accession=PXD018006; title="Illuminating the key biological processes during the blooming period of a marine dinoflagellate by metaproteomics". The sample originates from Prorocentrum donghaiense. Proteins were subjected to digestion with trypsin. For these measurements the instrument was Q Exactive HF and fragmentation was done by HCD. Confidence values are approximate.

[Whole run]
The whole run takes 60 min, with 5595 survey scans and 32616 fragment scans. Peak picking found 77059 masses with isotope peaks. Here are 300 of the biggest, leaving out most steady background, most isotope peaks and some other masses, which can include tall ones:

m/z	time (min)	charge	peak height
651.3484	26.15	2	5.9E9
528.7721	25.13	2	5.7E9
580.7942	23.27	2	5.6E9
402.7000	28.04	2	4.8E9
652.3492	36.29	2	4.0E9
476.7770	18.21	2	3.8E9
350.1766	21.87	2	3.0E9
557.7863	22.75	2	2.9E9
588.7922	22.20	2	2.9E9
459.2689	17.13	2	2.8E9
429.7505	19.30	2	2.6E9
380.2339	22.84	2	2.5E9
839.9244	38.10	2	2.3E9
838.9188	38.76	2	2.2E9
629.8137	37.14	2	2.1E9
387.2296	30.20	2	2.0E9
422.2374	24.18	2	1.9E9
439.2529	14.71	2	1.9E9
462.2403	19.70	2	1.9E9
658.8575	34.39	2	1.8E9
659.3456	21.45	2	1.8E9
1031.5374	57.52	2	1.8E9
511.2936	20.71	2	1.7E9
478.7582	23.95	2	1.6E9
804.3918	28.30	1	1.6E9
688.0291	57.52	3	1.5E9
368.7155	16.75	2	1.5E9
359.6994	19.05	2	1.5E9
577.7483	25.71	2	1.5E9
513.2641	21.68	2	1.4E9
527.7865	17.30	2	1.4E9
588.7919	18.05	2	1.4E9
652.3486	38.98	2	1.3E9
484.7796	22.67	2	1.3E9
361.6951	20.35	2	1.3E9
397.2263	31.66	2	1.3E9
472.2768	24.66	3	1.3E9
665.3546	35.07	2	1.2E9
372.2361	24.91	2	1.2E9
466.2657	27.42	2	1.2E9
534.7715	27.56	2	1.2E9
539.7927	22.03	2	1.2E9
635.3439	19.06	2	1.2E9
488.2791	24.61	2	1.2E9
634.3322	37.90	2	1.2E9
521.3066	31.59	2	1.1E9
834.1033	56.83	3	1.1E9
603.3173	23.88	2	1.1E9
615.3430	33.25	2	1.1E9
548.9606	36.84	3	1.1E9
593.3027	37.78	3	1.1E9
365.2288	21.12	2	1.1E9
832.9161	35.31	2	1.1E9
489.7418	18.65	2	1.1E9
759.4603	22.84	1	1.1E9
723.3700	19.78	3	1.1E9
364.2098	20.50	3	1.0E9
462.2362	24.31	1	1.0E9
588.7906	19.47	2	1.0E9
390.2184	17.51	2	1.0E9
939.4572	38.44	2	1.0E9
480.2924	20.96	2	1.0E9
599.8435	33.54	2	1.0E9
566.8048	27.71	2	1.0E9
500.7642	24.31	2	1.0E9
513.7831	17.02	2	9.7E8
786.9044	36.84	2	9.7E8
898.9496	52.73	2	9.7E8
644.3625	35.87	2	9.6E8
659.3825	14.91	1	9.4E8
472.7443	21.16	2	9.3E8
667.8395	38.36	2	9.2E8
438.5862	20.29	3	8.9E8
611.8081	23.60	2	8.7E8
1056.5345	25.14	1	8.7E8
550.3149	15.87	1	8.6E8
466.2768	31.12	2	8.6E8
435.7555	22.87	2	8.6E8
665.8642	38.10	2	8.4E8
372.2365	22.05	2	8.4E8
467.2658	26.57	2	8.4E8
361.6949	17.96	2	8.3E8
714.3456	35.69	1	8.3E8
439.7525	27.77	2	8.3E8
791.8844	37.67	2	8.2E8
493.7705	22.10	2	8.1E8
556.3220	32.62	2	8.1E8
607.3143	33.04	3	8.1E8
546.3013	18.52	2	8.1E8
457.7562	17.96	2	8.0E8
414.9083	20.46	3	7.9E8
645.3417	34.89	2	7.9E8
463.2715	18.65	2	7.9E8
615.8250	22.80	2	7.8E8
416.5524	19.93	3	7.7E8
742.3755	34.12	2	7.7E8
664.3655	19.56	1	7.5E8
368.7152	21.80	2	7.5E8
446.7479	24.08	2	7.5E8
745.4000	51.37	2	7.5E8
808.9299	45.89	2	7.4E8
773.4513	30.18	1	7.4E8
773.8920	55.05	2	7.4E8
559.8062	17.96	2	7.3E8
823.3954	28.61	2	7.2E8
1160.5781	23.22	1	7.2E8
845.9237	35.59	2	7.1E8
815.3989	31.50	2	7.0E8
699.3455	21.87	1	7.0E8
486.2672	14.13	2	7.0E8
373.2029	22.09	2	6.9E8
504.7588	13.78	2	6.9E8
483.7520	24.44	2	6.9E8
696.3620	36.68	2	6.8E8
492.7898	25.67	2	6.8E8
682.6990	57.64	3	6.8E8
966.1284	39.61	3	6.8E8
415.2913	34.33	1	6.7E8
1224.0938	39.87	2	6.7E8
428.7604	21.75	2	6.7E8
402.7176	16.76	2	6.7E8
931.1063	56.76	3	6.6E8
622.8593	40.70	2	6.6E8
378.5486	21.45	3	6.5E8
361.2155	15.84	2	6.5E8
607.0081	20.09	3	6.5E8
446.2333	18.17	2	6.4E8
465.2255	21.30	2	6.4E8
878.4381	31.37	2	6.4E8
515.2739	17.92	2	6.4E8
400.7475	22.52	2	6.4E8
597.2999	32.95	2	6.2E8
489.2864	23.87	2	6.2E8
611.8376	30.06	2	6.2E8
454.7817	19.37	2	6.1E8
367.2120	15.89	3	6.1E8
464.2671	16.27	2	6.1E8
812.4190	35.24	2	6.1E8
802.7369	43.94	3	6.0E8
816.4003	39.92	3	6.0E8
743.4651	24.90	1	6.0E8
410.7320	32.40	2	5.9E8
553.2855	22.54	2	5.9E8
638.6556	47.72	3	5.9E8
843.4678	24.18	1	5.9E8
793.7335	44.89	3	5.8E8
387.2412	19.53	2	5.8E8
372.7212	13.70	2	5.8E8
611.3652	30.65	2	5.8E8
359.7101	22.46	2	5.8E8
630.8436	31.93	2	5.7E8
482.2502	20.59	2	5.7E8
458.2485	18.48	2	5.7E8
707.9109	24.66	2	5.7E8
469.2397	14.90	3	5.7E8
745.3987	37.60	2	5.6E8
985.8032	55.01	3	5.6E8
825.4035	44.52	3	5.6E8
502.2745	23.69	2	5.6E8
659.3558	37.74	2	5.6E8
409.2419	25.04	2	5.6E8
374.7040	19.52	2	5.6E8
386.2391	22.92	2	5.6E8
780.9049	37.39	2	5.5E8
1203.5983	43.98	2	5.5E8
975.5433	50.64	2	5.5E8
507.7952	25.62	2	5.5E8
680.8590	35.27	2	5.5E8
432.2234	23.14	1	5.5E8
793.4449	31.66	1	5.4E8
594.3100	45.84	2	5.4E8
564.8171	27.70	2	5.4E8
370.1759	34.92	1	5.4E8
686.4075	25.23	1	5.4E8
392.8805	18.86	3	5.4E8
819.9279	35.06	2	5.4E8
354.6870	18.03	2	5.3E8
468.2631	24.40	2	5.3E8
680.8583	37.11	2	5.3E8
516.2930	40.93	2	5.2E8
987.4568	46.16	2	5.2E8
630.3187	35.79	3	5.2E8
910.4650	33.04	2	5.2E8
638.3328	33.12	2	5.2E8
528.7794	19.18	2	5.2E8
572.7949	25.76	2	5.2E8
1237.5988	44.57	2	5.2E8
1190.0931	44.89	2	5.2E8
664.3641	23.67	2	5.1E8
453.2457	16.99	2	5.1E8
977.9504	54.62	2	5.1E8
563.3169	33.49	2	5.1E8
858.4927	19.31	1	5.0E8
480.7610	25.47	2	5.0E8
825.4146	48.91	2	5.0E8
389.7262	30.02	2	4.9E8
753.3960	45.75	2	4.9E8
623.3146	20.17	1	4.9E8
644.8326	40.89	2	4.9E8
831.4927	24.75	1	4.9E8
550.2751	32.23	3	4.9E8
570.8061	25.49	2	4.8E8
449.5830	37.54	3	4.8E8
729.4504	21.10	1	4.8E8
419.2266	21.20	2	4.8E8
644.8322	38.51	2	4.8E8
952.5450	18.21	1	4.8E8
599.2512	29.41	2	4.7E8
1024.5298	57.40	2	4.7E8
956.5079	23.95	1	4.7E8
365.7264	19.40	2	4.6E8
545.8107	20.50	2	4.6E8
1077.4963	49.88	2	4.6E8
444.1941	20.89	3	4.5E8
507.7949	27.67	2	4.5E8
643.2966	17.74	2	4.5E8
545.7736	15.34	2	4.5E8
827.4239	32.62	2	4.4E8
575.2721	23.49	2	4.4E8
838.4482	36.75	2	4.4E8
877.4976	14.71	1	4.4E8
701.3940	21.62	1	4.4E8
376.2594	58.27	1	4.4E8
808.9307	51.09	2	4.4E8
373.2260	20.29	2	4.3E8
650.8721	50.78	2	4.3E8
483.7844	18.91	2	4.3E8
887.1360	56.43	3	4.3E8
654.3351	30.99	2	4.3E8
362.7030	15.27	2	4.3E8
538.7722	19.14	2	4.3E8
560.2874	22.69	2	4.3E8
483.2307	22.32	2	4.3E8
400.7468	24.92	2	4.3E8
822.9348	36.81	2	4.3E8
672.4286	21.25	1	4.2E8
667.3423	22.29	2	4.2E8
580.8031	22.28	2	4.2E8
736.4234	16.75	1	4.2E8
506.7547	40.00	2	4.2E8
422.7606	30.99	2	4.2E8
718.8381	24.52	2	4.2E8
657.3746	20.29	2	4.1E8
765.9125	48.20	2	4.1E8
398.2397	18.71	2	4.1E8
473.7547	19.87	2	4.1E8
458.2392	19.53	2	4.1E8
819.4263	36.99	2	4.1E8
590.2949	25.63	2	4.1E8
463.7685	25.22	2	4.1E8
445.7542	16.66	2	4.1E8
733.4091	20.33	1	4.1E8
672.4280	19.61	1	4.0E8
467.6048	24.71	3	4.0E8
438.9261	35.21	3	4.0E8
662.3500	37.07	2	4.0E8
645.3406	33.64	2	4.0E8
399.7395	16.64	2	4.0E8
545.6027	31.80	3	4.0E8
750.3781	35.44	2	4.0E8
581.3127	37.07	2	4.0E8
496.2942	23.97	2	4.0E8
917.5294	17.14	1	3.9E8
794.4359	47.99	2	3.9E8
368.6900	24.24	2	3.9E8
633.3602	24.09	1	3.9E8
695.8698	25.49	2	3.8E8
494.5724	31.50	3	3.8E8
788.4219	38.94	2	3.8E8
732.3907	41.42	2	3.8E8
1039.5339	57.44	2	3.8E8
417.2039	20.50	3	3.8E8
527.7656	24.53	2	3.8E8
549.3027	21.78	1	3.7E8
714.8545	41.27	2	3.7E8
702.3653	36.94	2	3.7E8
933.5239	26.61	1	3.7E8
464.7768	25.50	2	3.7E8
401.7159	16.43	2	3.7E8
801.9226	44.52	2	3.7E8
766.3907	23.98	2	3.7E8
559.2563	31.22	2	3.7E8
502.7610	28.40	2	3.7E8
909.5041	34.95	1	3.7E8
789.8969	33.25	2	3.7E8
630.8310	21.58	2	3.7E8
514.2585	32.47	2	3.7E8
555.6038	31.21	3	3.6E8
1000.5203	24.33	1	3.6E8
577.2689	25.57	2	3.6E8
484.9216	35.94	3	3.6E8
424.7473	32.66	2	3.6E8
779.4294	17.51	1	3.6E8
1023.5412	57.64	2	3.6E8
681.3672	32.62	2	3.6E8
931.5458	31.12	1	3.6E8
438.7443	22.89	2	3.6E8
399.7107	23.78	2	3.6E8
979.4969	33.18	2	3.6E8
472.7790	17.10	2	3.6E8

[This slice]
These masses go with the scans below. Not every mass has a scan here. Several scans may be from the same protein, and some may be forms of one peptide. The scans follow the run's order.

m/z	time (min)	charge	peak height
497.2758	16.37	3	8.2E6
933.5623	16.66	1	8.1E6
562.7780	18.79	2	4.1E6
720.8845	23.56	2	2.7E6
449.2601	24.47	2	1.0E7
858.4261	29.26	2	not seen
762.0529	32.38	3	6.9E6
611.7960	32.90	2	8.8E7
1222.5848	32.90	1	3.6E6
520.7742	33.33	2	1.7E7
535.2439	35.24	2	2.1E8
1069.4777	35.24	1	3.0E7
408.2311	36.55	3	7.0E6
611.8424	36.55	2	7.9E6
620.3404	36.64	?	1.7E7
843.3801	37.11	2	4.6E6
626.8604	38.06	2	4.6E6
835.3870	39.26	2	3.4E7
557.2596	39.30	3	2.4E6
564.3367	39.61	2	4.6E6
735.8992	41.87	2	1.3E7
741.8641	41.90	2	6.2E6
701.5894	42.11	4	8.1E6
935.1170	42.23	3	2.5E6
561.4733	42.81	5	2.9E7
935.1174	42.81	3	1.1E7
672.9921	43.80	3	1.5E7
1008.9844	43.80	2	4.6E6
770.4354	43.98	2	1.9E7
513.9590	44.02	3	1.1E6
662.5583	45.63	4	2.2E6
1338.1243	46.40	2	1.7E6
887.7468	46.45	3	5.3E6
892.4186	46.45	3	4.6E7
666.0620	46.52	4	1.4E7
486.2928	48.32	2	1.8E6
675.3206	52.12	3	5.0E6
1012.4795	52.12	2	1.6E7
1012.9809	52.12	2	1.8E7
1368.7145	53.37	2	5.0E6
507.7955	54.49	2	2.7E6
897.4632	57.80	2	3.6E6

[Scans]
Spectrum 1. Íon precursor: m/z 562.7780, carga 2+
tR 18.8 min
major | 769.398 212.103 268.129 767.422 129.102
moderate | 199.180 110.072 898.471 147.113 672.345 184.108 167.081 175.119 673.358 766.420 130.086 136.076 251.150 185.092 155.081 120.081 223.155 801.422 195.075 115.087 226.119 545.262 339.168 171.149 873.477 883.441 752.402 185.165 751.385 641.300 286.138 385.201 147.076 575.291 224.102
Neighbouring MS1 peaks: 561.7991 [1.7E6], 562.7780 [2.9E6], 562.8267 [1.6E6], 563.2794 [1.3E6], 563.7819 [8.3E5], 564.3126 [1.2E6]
Candidate: GSPNPPGQGWK [99%]
Ion assignments: 769.40 y7, 129.10 y1-H2O, 147.11 y1, 672.35 y6, 130.09 y1-NH3, 883.44 y8, 385.20 y7^2, 575.29 y5, 224.10 b3-H2O

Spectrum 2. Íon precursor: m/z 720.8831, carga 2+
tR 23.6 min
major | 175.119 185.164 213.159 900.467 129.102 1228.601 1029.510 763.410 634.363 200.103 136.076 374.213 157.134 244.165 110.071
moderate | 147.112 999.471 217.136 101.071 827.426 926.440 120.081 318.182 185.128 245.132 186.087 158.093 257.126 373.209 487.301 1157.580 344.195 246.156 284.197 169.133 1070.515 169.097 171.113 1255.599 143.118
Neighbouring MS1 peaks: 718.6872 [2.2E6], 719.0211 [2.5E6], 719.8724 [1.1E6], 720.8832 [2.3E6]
Candidate: LVAQEHEFLAQR [99%]
Ion assignments: 175.12 y1, 185.16 a2, 213.16 b2, 900.47 y7, 1228.60 y10, 1029.51 y8, 763.41 y6, 634.36 y5, 200.10 int(AQ), 374.21 y3, 157.13 int(LA-CO), 110.07 imm H, 101.07 imm Q, 120.08 imm F, 185.13 int(LA), 158.09 y1-NH3, 487.30 y4, 1157.58 y9, 284.20 b3, 171.11 int(VA), 143.12 int(VA-CO)

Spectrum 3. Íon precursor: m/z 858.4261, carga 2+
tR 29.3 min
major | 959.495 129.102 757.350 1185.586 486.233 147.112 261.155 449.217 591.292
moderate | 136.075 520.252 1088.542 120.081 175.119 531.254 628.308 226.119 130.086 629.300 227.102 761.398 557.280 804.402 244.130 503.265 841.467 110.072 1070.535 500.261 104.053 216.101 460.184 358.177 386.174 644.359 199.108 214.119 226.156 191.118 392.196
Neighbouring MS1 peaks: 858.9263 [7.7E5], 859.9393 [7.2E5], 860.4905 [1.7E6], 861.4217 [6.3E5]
Candidate: none found

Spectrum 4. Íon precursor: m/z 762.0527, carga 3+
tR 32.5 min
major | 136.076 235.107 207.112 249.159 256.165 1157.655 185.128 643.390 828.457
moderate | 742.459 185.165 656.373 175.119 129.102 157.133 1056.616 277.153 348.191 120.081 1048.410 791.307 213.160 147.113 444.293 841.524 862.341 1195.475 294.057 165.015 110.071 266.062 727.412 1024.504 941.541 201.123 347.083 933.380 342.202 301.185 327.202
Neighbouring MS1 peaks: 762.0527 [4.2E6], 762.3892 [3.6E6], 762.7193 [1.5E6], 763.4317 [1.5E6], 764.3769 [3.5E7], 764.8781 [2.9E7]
Candidate: AYIYTDGEDVTGSAVVSVRPGK [90%]
Ion assignments: 136.08 imm Y, 235.11 b2, 207.11 a2, 249.16 int(YI-CO), 1157.66 y12, 643.39 y6, 742.46 y7, 129.10 y1-H2O, 1056.62 y11, 277.15 int(YI), 348.19 b3, 147.11 y1, 841.52 y8, 201.12 int(VT), 301.19 y3

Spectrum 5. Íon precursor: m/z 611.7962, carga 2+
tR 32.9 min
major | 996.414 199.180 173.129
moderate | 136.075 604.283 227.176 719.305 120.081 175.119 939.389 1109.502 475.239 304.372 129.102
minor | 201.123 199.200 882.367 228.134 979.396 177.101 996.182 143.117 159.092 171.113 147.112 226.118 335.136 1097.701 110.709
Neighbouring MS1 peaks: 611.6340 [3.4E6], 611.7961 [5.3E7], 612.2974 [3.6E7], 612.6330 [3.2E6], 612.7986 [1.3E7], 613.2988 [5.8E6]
Candidate: LLGGYDENWR [99%]
Ion assignments: 996.41 y8, 199.18 a2, 136.08 imm Y, 604.28 y4, 227.18 b2, 719.31 y5, 175.12 y1, 939.39 y7, 1109.50 y9, 475.24 y3, 882.37 y6, 228.13 int(LGG), 979.40 y8-NH3, 143.12 int(LG-CO), 159.09 imm W, 171.11 int(LG)

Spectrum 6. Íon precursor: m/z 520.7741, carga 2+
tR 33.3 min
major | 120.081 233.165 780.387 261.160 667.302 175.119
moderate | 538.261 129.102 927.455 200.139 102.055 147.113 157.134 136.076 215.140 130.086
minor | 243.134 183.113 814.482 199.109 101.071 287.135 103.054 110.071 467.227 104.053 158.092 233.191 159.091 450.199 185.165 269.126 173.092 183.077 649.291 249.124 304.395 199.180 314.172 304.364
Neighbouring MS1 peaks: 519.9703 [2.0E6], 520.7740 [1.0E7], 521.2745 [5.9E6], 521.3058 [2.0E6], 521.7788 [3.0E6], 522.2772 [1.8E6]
Candidate: IFLEAYER [99%]
Ion assignments: 120.08 imm F, 233.17 a2, 780.39 y6, 261.16 b2, 667.30 y5, 175.12 y1, 538.26 y4, 927.46 y7, 102.06 imm E, 136.08 imm Y, 215.14 int(LE-CO), 243.13 int(LE), 287.14 y2-NH3, 467.23 y3, 158.09 y1-NH3, 450.20 y3-NH3, 649.29 y5-H2O, 314.17 int(LEA)

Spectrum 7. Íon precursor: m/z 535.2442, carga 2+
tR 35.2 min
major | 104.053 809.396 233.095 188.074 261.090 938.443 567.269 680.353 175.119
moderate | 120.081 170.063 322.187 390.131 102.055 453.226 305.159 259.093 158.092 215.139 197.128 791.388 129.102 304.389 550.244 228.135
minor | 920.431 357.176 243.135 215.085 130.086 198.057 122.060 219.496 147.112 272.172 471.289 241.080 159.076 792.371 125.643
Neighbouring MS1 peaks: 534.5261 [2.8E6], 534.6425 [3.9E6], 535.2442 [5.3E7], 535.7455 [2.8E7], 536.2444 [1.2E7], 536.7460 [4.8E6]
Candidate: MEELNMFR [99%]
Ion assignments: 104.05 imm M, 809.40 y6, 233.10 a2, 261.09 b2, 938.44 y7, 567.27 y4, 680.35 y5, 175.12 y1, 120.08 imm F, 322.19 y2, 390.13 b3, 102.06 imm E, 453.23 y3, 305.16 y2-NH3, 259.09 int(EE), 158.09 y1-NH3, 215.14 int(EL-CO), 791.39 y6-H2O, 550.24 y4-NH3, 228.14 int(LN), 920.43 y7-H2O, 357.18 int(ELN), 243.14 int(EL), 241.08 int(EE-H2O), 792.37 y6-NH3

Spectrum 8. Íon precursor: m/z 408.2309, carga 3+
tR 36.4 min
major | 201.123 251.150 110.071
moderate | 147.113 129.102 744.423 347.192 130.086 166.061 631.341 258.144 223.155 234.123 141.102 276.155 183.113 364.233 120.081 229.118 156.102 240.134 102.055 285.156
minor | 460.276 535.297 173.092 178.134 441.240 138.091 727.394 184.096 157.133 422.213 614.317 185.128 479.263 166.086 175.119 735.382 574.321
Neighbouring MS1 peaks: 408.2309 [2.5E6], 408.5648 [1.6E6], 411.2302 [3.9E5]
Candidate: DLLHLGNLAEK [99%]
Ion assignments: 201.12 a2, 251.15 int(LH), 110.07 imm H, 147.11 y1, 129.10 y1-H2O, 744.42 y7, 347.19 y3, 130.09 y1-NH3, 631.34 y6, 258.14 y2-H2O, 223.16 int(LH-CO), 276.16 y2, 364.23 int(LLH), 229.12 b2, 240.13 b4^2, 102.06 imm E, 285.16 int(LGN), 460.28 y4, 727.39 y7-NH3, 157.13 int(LA-CO), 422.21 int(HLGN), 614.32 y6-NH3, 185.13 int(LA), 479.26 b4, 574.32 y5

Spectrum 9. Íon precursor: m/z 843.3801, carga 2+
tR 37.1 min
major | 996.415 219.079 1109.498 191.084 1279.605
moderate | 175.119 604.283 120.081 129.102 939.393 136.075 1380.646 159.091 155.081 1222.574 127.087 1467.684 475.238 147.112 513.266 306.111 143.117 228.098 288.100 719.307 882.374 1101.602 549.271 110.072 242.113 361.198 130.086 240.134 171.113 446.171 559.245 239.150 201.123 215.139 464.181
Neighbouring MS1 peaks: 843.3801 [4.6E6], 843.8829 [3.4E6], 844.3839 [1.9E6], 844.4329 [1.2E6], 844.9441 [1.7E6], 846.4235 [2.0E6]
Relative to scan 5, this peptide measures about 463.17 Da heavier. Recurring here: that scan's y1, y3, y4, y5, y6, y7, y8 and y9.
Candidate: M[Oxidation]ASTGLLGGYDENWR [99%]
Ion assignments: 996.42 y8, 219.08 b2, 1109.50 y9, 191.08 a2, 1279.61 y11, 175.12 y1, 604.28 y4, 939.39 y7, 136.08 imm Y, 1380.65 y12, 159.09 imm W, 155.08 b2-CH4SO, 1222.57 y10, 1467.68 y13, 475.24 y3, 513.27 b6-CH4SO, 306.11 b3, 143.12 int(GL-CO), 288.10 b3-H2O, 719.31 y5, 882.37 y6, 242.11 b3-CH4SO, 361.20 y2, 171.11 int(GL), 446.17 b5-H2O, 464.18 b5

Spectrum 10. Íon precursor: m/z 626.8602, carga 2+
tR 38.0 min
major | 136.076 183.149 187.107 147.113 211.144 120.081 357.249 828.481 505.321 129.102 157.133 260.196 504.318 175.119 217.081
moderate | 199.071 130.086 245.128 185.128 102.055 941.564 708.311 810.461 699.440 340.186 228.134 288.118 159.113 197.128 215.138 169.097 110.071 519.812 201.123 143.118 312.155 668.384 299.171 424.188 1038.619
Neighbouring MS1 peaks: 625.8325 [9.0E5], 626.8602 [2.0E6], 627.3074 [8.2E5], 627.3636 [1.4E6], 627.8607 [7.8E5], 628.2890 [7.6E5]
Candidate: DVPLETLQPLK [99%]
Ion assignments: 187.11 a2, 147.11 y1, 357.25 y3, 828.48 y7, 129.10 y1-H2O, 260.20 y2, 130.09 y1-NH3, 102.06 imm E, 941.56 y8, 699.44 y6, 340.19 int(PLE), 519.81 y9^2, 312.16 b3, 1038.62 y9

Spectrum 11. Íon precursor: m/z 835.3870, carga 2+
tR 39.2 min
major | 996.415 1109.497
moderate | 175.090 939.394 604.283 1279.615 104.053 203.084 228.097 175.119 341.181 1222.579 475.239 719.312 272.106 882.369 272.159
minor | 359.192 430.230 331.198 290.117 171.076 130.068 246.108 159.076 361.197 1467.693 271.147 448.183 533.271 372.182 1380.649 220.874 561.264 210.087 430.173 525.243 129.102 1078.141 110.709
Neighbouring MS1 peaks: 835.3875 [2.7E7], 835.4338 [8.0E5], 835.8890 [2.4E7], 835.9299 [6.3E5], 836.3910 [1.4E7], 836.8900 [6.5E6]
Compared with scan 9, this peptide measures about 15.99 Da lighter. Recurring here: that scan's y6, y7, y8, y9, y10, y11, y12 and y13. Moved by the same mass: scan 9's b3 to 290.12, b5 to 448.18.
Candidate: MASTGLLGGYDENWR [99%]
Ion assignments: 996.42 y8, 1109.50 y9, 175.09 a2, 939.39 y7, 604.28 y4, 1279.62 y11, 104.05 imm M, 203.08 b2, 228.10 int(STG-H2O), 175.12 y1, 1222.58 y10, 475.24 y3, 719.31 y5, 272.11 b3-H2O, 882.37 y6, 272.16 int(TGL), 359.19 int(STGL), 290.12 b3, 246.11 int(STG), 159.08 int(AS), 361.20 y2, 1467.69 y13, 448.18 b5, 533.27 a6, 1380.65 y12, 561.26 b6, 430.17 b5-H2O

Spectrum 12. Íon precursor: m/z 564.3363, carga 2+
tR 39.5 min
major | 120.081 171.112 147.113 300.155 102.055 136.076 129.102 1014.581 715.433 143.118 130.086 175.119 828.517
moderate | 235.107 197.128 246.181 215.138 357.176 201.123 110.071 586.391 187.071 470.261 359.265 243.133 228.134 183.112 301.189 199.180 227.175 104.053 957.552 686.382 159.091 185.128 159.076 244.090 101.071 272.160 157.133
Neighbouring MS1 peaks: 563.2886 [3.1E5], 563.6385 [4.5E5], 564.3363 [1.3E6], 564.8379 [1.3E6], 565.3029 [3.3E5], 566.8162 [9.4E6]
Candidate: LGEIENLLVK [99%]
Ion assignments: 171.11 b2, 147.11 y1, 300.16 b3, 102.06 imm E, 129.10 y1-H2O, 1014.58 y9, 715.43 y6, 143.12 a2, 130.09 y1-NH3, 828.52 y7, 246.18 y2, 215.14 int(EI-CO), 357.18 int(IEN), 586.39 y5, 187.07 int(GE), 470.26 int(IENL), 359.27 y3, 243.13 int(EI), 228.13 int(NL), 199.18 int(LL-CO), 227.18 int(LL), 957.55 y8, 159.08 int(GE-CO), 244.09 int(EN), 272.16 a3

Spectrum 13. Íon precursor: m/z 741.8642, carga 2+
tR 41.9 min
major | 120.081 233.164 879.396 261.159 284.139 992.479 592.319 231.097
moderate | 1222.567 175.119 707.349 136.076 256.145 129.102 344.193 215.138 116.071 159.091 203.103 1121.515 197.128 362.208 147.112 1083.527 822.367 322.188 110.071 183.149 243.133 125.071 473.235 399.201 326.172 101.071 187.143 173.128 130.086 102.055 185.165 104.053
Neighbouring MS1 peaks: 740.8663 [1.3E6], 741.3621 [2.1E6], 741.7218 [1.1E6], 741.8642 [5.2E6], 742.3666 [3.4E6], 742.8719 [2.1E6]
Candidate: FLTELGDDGNVFR [99%]
Ion assignments: 120.08 imm F, 233.16 a2, 879.40 y8, 261.16 b2, 992.48 y9, 592.32 y5, 231.10 int(TE), 1222.57 y11, 175.12 y1, 707.35 y6, 344.19 b3-H2O, 215.14 int(LT), 203.10 int(TE-CO), 1121.52 y10, 197.13 int(LT-H2O), 362.21 b3, 822.37 y7, 322.19 y2, 243.13 int(EL), 473.24 b4-H2O, 187.14 int(LT-CO), 102.06 imm E

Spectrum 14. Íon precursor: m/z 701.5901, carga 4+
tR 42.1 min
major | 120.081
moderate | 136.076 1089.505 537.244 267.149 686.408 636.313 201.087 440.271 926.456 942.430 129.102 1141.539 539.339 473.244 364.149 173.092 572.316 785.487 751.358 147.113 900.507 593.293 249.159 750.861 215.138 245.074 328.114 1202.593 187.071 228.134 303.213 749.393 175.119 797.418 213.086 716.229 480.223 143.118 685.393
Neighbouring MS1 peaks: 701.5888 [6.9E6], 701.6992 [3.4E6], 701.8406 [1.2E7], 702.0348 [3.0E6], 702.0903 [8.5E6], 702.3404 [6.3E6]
Candidate: unidentified

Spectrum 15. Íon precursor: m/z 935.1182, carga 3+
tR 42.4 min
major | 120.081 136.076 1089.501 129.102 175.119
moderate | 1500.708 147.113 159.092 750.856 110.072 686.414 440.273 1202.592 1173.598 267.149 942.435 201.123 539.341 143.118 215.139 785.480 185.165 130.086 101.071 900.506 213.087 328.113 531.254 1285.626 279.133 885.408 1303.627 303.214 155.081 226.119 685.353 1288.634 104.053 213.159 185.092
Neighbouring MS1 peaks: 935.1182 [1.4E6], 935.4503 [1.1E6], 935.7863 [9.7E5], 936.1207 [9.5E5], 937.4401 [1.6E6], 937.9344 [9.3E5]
Candidate: unassigned

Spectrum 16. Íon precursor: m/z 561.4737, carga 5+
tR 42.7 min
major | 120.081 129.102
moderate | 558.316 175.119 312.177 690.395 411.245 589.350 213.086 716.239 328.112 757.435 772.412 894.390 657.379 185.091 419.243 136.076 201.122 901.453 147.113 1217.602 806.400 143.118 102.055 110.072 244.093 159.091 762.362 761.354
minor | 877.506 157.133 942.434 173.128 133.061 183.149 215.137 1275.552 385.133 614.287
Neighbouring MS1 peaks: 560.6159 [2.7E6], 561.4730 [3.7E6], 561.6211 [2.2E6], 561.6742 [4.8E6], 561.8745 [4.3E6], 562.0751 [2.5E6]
Candidate: unknown

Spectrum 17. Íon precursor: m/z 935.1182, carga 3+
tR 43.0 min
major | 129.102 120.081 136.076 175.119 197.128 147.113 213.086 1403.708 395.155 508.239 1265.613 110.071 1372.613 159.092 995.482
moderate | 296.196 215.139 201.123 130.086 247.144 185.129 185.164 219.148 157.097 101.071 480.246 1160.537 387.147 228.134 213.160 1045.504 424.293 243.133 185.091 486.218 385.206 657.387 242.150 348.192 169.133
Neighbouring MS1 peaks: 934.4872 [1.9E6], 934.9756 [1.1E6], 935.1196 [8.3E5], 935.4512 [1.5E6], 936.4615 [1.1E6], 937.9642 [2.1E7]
Candidate: no reliable match

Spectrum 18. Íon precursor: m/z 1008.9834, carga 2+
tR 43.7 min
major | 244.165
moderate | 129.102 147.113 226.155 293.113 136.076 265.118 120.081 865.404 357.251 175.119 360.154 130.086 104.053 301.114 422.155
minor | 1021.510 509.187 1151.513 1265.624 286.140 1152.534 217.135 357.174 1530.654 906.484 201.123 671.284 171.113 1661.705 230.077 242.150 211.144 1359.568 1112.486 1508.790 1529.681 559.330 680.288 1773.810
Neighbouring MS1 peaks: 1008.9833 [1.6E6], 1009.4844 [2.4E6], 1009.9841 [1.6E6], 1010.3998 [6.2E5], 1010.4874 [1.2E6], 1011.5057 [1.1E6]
Candidate: YEESPFDKDFTVAMIPK [99%]
Ion assignments: 244.17 y2, 129.10 y1-H2O, 147.11 y1, 226.16 y2-H2O, 293.11 b2, 136.08 imm Y, 265.12 a2, 120.08 imm F, 357.25 y3, 360.15 int(PFD), 130.09 y1-NH3, 104.05 imm M, 422.16 b3, 509.19 b4, 201.12 int(TV), 671.28 b11-H2O^2, 171.11 int(VA), 211.14 int(IP), 1359.57 b11, 1508.79 y13, 1529.68 b13, 559.33 y5, 680.29 b11^2, 1773.81 b15

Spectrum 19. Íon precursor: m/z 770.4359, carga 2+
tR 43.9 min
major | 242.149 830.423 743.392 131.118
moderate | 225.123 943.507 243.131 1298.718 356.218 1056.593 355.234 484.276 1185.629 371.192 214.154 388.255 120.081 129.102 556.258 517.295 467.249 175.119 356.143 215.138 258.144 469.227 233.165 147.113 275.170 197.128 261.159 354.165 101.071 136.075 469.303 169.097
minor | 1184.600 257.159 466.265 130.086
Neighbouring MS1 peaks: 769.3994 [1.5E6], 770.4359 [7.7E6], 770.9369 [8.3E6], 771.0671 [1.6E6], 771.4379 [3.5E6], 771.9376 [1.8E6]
Candidate: IQLELISPEELQK [99%]
Ion assignments: 242.15 b2, 830.42 y7, 743.39 y6, 225.12 b2-NH3, 943.51 y8, 1298.72 y11, 356.22 int(LEL), 1056.59 y9, 355.23 b3, 484.28 b4, 1185.63 y10, 371.19 int(QLE), 214.15 a2, 388.26 y3, 129.10 y1-H2O, 517.30 y4, 467.25 b4-NH3, 356.14 int(PEE), 258.14 y2-NH3, 469.23 int(PEEL), 147.11 y1, 275.17 y2, 101.07 imm Q, 469.30 int(LELI), 257.16 y2-H2O, 466.27 b4-H2O, 130.09 y1-NH3

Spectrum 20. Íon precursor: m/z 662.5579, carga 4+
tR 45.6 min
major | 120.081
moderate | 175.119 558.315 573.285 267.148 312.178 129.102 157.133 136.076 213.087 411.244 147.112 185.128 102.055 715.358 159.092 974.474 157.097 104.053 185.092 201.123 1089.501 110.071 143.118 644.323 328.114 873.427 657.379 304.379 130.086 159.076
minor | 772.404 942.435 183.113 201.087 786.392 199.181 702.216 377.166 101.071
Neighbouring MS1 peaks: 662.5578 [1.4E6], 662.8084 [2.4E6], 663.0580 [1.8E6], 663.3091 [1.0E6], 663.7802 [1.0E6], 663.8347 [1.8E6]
Candidate: FFEDKGFGFITPDDGSDDVFVHR [90%]
Ion assignments: 120.08 imm F, 175.12 y1, 558.32 y4, 267.15 a2, 312.18 y2, 213.09 int(PD), 411.24 y3, 102.06 imm E, 974.47 y8, 185.09 int(PD-CO), 110.07 imm H, 328.11 int(PDD), 657.38 y5, 772.40 y6

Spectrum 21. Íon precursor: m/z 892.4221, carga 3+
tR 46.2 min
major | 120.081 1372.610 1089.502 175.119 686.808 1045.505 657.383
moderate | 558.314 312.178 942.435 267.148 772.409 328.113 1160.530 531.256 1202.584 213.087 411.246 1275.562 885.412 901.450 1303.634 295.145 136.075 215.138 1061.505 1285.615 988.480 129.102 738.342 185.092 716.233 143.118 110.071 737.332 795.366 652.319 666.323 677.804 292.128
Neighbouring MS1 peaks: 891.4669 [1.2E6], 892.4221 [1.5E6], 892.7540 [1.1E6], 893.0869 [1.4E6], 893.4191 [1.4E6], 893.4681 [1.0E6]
Candidate: not identified

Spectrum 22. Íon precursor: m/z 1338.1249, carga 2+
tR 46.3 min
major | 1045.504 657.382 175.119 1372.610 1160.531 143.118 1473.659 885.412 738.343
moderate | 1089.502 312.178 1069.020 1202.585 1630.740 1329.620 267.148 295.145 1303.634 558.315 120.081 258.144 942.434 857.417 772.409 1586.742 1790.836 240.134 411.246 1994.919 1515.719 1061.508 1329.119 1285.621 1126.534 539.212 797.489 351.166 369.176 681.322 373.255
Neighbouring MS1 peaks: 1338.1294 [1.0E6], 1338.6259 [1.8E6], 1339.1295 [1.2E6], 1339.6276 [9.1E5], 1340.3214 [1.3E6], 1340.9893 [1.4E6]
Candidate: no peptide assigned

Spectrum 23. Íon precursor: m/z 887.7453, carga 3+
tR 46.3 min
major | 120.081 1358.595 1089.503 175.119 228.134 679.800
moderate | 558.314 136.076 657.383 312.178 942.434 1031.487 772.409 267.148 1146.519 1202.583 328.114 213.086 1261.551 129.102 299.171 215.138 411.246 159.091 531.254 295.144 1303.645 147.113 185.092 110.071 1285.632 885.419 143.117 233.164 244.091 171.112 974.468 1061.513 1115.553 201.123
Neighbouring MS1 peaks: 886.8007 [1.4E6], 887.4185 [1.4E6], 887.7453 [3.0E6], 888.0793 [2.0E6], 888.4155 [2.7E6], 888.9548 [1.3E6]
Candidate: FFED[Methyl]KGFGFITPDDGSDDVFVHR [40%]; alternatively FFE[Methyl]DKGFGFITPDDGSDDVFVHR [25%]; alternatively FFEDK[Methyl]GFGFITPDDGSDDVFVHR [20%]
Ion assignments, taking the likeliest candidate: 120.08 imm F, 1358.60 y12, 1089.50 b9, 175.12 y1, 679.80 y12^2, 558.31 y4, 657.38 y5, 312.18 y2, 942.43 b8, 1031.49 y9, 772.41 y6, 267.15 a2, 1146.52 y10, 1202.58 b10, 328.11 int(PDD), 213.09 int(PD), 1261.55 y11, 215.14 int(IT), 411.25 y3, 295.14 b2, 1303.65 b11, 185.09 int(PD-CO), 110.07 imm H, 1285.63 b11-H2O, 885.42 b7, 974.47 y8, 1061.51 a9

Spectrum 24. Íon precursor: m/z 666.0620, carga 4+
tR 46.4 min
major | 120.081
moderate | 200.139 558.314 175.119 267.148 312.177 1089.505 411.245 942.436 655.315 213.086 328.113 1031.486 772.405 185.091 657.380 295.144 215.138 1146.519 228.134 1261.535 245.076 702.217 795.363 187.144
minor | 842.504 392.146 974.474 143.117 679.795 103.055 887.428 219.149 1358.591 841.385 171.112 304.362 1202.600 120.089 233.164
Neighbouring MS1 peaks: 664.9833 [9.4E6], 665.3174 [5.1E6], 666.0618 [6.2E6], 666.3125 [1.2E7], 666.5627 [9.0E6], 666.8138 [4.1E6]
Candidate: FFED[Methyl]KGFGFITPDDGSDDVFVHR [40%]; alternatively FFE[Methyl]DKGFGFITPDDGSDDVFVHR [25%]; alternatively FFEDK[Methyl]GFGFITPDDGSDDVFVHR [20%]
Ion assignments, taking the likeliest candidate: 120.08 imm F, 558.31 y4, 175.12 y1, 267.15 a2, 312.18 y2, 1089.51 b9, 411.25 y3, 942.44 b8, 213.09 int(PD), 328.11 int(PDD), 1031.49 y9, 772.41 y6, 185.09 int(PD-CO), 657.38 y5, 295.14 b2, 215.14 int(IT), 1146.52 y10, 1261.54 y11, 187.14 int(IT-CO), 974.47 y8, 679.80 y12^2, 887.43 y7, 1358.59 y12, 1202.60 b10

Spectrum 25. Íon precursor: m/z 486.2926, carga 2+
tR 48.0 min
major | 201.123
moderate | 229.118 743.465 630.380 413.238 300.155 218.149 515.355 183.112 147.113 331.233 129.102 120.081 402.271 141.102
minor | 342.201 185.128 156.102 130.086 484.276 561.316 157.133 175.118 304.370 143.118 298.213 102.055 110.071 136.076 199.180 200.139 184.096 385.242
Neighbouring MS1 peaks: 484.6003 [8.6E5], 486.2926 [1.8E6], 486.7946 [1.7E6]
Candidate: DLLDLALAK [99%]
Ion assignments: 201.12 a2, 229.12 b2, 743.47 y7, 630.38 y6, 413.24 int(LDLA), 300.16 int(DLA), 218.15 y2, 515.36 y5, 147.11 y1, 331.23 y3, 129.10 y1-H2O, 402.27 y4, 342.20 b3, 185.13 int(LA), 130.09 y1-NH3, 157.13 int(LA-CO), 298.21 int(LAL), 200.14 y2-H2O, 385.24 y4-NH3

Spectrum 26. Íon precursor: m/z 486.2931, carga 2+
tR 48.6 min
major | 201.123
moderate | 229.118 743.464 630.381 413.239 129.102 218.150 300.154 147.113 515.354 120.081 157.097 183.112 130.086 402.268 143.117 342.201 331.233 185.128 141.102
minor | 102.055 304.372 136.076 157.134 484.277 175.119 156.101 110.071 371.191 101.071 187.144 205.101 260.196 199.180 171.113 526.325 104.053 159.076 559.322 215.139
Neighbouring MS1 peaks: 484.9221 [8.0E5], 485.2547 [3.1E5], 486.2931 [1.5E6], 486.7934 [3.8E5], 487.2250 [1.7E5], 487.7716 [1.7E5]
Same precursor as scan 25. The peaks in common include scan 25's b3, y1, y2, y3, y4, y5, y6 and y7.
Candidate: DLLDLALAK [99%]
Ion assignments: 201.12 a2, 229.12 b2, 743.46 y7, 630.38 y6, 413.24 int(LDLA), 129.10 y1-H2O, 218.15 y2, 300.15 int(DLA), 147.11 y1, 515.35 y5, 130.09 y1-NH3, 402.27 y4, 342.20 b3, 331.23 y3, 185.13 int(LA), 157.13 int(LA-CO)

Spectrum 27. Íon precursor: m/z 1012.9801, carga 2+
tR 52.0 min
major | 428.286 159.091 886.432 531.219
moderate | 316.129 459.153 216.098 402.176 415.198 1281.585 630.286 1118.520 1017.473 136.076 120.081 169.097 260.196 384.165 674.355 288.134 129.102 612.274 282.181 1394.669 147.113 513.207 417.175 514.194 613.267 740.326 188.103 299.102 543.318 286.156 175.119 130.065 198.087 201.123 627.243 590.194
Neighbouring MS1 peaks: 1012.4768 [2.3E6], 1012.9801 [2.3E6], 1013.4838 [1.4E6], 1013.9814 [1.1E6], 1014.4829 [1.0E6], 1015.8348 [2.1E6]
Candidate: NTWEVIYTMPDMDPALK via the M+1 peak [99%]
Ion assignments: 428.29 y4, 159.09 imm W, 886.43 y8, 531.22 b4, 316.13 int(WE), 459.15 int(PDMD), 216.10 b2, 402.18 b3, 415.20 int(WEV), 1281.59 y11, 630.29 b5, 1118.52 y10, 1017.47 y9, 136.08 imm Y, 169.10 int(PA), 260.20 y2, 384.17 b3-H2O, 674.36 y6, 288.13 int(TW), 129.10 y1-H2O, 612.27 b5-H2O, 282.18 int(PAL), 1394.67 y12, 147.11 y1, 513.21 b4-H2O, 417.18 int(TWE), 514.19 b4-NH3, 613.27 b5-NH3, 188.10 a2, 543.32 y5, 198.09 b2-H2O, 627.24 int(PDMDPA)

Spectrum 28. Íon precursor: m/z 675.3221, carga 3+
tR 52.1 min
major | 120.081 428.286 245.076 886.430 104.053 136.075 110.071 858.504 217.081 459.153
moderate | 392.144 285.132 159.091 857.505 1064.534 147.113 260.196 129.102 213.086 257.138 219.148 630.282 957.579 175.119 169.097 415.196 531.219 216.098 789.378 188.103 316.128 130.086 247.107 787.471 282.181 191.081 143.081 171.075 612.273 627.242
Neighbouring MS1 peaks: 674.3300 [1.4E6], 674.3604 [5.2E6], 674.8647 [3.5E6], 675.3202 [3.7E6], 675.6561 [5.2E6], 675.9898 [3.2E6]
Candidate: NTWEVIYTMPDMDPALK [99%]
Ion assignments: 428.29 y4, 886.43 y8, 104.05 imm M, 136.08 imm Y, 459.15 int(PDMD), 159.09 imm W, 147.11 y1, 260.20 y2, 129.10 y1-H2O, 213.09 int(PD), 630.28 b5, 169.10 int(PA), 415.20 int(WEV), 531.22 b4, 216.10 b2, 789.38 y7, 188.10 a2, 316.13 int(WE), 130.09 y1-NH3, 282.18 int(PAL), 612.27 b5-H2O, 627.24 int(PDMDPA)

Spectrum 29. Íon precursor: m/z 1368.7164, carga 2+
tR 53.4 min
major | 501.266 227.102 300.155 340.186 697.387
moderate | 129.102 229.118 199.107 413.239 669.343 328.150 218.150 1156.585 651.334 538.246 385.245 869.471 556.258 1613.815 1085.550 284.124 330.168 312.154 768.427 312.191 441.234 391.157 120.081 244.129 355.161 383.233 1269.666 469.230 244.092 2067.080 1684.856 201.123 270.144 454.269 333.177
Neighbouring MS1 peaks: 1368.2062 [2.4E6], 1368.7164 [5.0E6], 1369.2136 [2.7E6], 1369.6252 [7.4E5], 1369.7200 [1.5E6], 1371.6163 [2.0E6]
Candidate: Q[Deamidated]VTPQLPTALAGTWLATDTAPVPADAK via the M+2 peak [85%]
Ion assignments: 501.27 y5, 697.39 y7, 129.10 y1-H2O, 229.12 b2, 199.11 int(TP), 218.15 y2, 1156.59 y12, 651.33 b6-NH3, 538.25 b5-NH3, 869.47 y9, 1613.82 y16, 1085.55 y11, 284.12 int(PAD), 330.17 b3, 312.15 b3-H2O, 768.43 y8, 312.19 int(LPT), 355.16 int(PADA), 1269.67 y13, 2067.08 y21, 1684.86 y17, 201.12 a2, 270.14 int(PTA), 454.27 int(PTALA), 333.18 y3

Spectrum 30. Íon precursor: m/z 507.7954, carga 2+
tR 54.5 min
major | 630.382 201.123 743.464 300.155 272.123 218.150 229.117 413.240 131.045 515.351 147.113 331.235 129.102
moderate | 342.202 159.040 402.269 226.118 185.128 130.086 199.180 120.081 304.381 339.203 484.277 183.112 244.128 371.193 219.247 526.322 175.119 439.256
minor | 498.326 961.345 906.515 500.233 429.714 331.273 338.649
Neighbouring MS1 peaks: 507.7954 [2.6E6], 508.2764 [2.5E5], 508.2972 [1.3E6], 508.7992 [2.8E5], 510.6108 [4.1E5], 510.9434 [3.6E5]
Against scan 26, the neutral mass is about 43.00 Da heavier. The peaks in common include scan 26's y1, y2, y3, y4, y5, y6 and y7. Shifted by that mass: scan 26's b2 to 272.12.
Candidate: [Carbamyl]-DLLDLALAK [90%]
Ion assignments: 630.38 y6, 201.12 y2-NH3, 743.46 y7, 300.16 int(DLA), 272.12 b2, 218.15 y2, 229.12 int(LD), 413.24 int(LDLA), 131.05 a1, 515.35 y5, 147.11 y1, 331.24 y3, 129.10 y1-H2O, 342.20 int(LLD), 159.04 b1, 402.27 y4, 185.13 int(LA), 130.09 y1-NH3, 244.13 a2, 498.33 y5-NH3, 500.23 b4

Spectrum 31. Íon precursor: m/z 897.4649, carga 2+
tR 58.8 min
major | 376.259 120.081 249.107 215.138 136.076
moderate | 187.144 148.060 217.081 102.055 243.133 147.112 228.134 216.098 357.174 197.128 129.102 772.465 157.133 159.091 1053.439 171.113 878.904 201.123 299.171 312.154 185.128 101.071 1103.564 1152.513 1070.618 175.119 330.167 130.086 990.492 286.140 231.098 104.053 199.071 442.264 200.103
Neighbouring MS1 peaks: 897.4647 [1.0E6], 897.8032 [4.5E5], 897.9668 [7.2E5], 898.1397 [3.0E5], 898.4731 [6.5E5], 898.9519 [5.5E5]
Candidate: IADGIQASSFLLSELTE [85%]
Ion assignments: 120.08 imm F, 249.11 y2, 148.06 y1, 102.06 imm E, 357.17 b4, 157.13 a2, 299.17 int(GIQ), 312.15 int(LSE-H2O), 185.13 b2, 101.07 imm Q, 1103.56 b11, 330.17 int(LSE), 990.49 b10, 286.14 int(DGI), 231.10 y2-H2O

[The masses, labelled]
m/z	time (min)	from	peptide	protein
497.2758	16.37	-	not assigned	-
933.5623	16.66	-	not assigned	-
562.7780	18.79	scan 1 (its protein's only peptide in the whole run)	GSPNPPGQGWK	Uncharacterized protein (A0ABN9PP19) (rests on one peptide)
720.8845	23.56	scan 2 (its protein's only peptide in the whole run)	LVAQEHEFLAQR	Mitochondrial inner membrane protease subunit 2 (A0ABN9RU89) (rests on one peptide)
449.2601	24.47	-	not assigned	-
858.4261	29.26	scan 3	not assigned	-
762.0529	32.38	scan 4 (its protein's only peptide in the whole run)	AYIYTDGEDVTGSAVVSVRPGK	Vacuolar protein sorting-associated protein 26 (A0ABN9T7I5) (rests on one peptide)
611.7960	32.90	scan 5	LLGGYDENWR	Chlorophyll a-b binding protein, chloroplastic (A0ABN9VLE0)
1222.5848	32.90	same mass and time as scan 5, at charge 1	LLGGYDENWR	Chlorophyll a-b binding protein, chloroplastic (A0ABN9VLE0)
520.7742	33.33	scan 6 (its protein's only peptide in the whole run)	IFLEAYER	RRM domain-containing protein (A0ABN9RMM0) (rests on one peptide)
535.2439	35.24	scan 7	MEELNMFR	a variant or close relative of Cell division cycle protein 48 (A0ABN9S4G8)
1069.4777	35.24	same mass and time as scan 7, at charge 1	MEELNMFR	a variant or close relative of Cell division cycle protein 48 (A0ABN9S4G8)
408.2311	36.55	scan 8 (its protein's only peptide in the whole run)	DLLHLGNLAEK	Eukaryotic translation initiation factor 3 subunit C (A0ABN9R6N6) (rests on one peptide)
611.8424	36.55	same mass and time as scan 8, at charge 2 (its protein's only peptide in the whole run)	DLLHLGNLAEK	Eukaryotic translation initiation factor 3 subunit C (A0ABN9R6N6) (rests on one peptide)
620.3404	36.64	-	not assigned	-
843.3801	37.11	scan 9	M[Oxidation]ASTGLLGGYDENWR	Chlorophyll a-b binding protein, chloroplastic (A0ABN9VLE0)
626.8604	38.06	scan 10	DVPLETLQPLK	a variant or close relative of phosphoenolpyruvate carboxykinase (ATP) (A0ABN9VVU9)
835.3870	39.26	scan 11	MASTGLLGGYDENWR	Chlorophyll a-b binding protein, chloroplastic (A0ABN9VLE0)
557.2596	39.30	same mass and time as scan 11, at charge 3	MASTGLLGGYDENWR	Chlorophyll a-b binding protein, chloroplastic (A0ABN9VLE0)
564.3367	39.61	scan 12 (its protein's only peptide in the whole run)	LGEIENLLVK	Uncharacterized protein (A0ABN9PEH6) (rests on one peptide)
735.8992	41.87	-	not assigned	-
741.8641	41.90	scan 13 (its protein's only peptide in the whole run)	FLTELGDDGNVFR	Uncharacterized protein (A0ABN9VEA7) (rests on one peptide)
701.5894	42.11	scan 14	not assigned	-
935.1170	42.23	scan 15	not assigned	-
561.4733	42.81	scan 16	not assigned	-
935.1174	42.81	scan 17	not assigned	-
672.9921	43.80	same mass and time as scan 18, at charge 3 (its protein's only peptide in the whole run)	YEESPFDKDFTVAMIPK	Multifunctional methyltransferase subunit TRM112-like protein (A0ABN9USK4) (rests on one peptide)
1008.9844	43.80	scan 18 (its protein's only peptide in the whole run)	YEESPFDKDFTVAMIPK	Multifunctional methyltransferase subunit TRM112-like protein (A0ABN9USK4) (rests on one peptide)
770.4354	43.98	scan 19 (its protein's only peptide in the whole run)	IQLELISPEELQK	K Homology domain-containing protein (A0ABN9QLD8) (rests on one peptide)
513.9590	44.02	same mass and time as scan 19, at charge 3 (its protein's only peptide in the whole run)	IQLELISPEELQK	K Homology domain-containing protein (A0ABN9QLD8) (rests on one peptide)
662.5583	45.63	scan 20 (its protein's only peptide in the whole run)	FFEDKGFGFITPDDGSDDVFVHR	CSD domain-containing protein (A0ABN9Y7M0) (rests on one peptide)
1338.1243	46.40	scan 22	not assigned	-
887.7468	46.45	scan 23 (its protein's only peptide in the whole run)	FFED[Methyl]KGFGFITPDDGSDDVFVHR (site uncertain)	CSD domain-containing protein (A0ABN9Y7M0) (rests on one peptide)
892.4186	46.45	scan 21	not assigned	-
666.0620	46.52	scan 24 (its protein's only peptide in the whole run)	FFED[Methyl]KGFGFITPDDGSDDVFVHR (site uncertain)	CSD domain-containing protein (A0ABN9Y7M0) (rests on one peptide)
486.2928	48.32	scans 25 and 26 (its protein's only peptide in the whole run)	DLLDLALAK	Ribosomal eL28/Mak16 domain-containing protein (A0ABN9V539) (rests on one peptide)
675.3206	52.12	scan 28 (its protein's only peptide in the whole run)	NTWEVIYTMPDMDPALK	GMP phosphodiesterase delta subunit domain-containing protein (A0ABN9VCH6) (rests on one peptide)
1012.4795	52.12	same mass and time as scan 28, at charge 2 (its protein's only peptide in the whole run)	NTWEVIYTMPDMDPALK	GMP phosphodiesterase delta subunit domain-containing protein (A0ABN9VCH6) (rests on one peptide)
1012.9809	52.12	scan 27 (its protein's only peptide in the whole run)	NTWEVIYTMPDMDPALK via the M+1 peak	GMP phosphodiesterase delta subunit domain-containing protein (A0ABN9VCH6) (rests on one peptide)
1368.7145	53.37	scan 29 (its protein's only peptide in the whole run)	Q[Deamidated]VTPQLPTALAGTWLATDTAPVPADAK via the M+2 peak	Diphosphate--fructose-6-phosphate 1-phosphotransferase (A0ABN9WJH3) (rests on one peptide)
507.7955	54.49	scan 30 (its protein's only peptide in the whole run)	[Carbamyl]-DLLDLALAK	Ribosomal eL28/Mak16 domain-containing protein (A0ABN9V539) (rests on one peptide)
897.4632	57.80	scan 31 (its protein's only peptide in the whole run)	IADGIQASSFLLSELTE	Uncharacterized protein (A0ABN9RID3) (rests on one peptide)

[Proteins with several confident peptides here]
- Scans 5, 9 and 11: 2 peptides of Chlorophyll a-b binding protein, chloroplastic (PCOR1329_LOCUS59133, A0ABN9VLE0, Prorocentrum cordatum). These scans cover residues 196-210 of its 486 residues.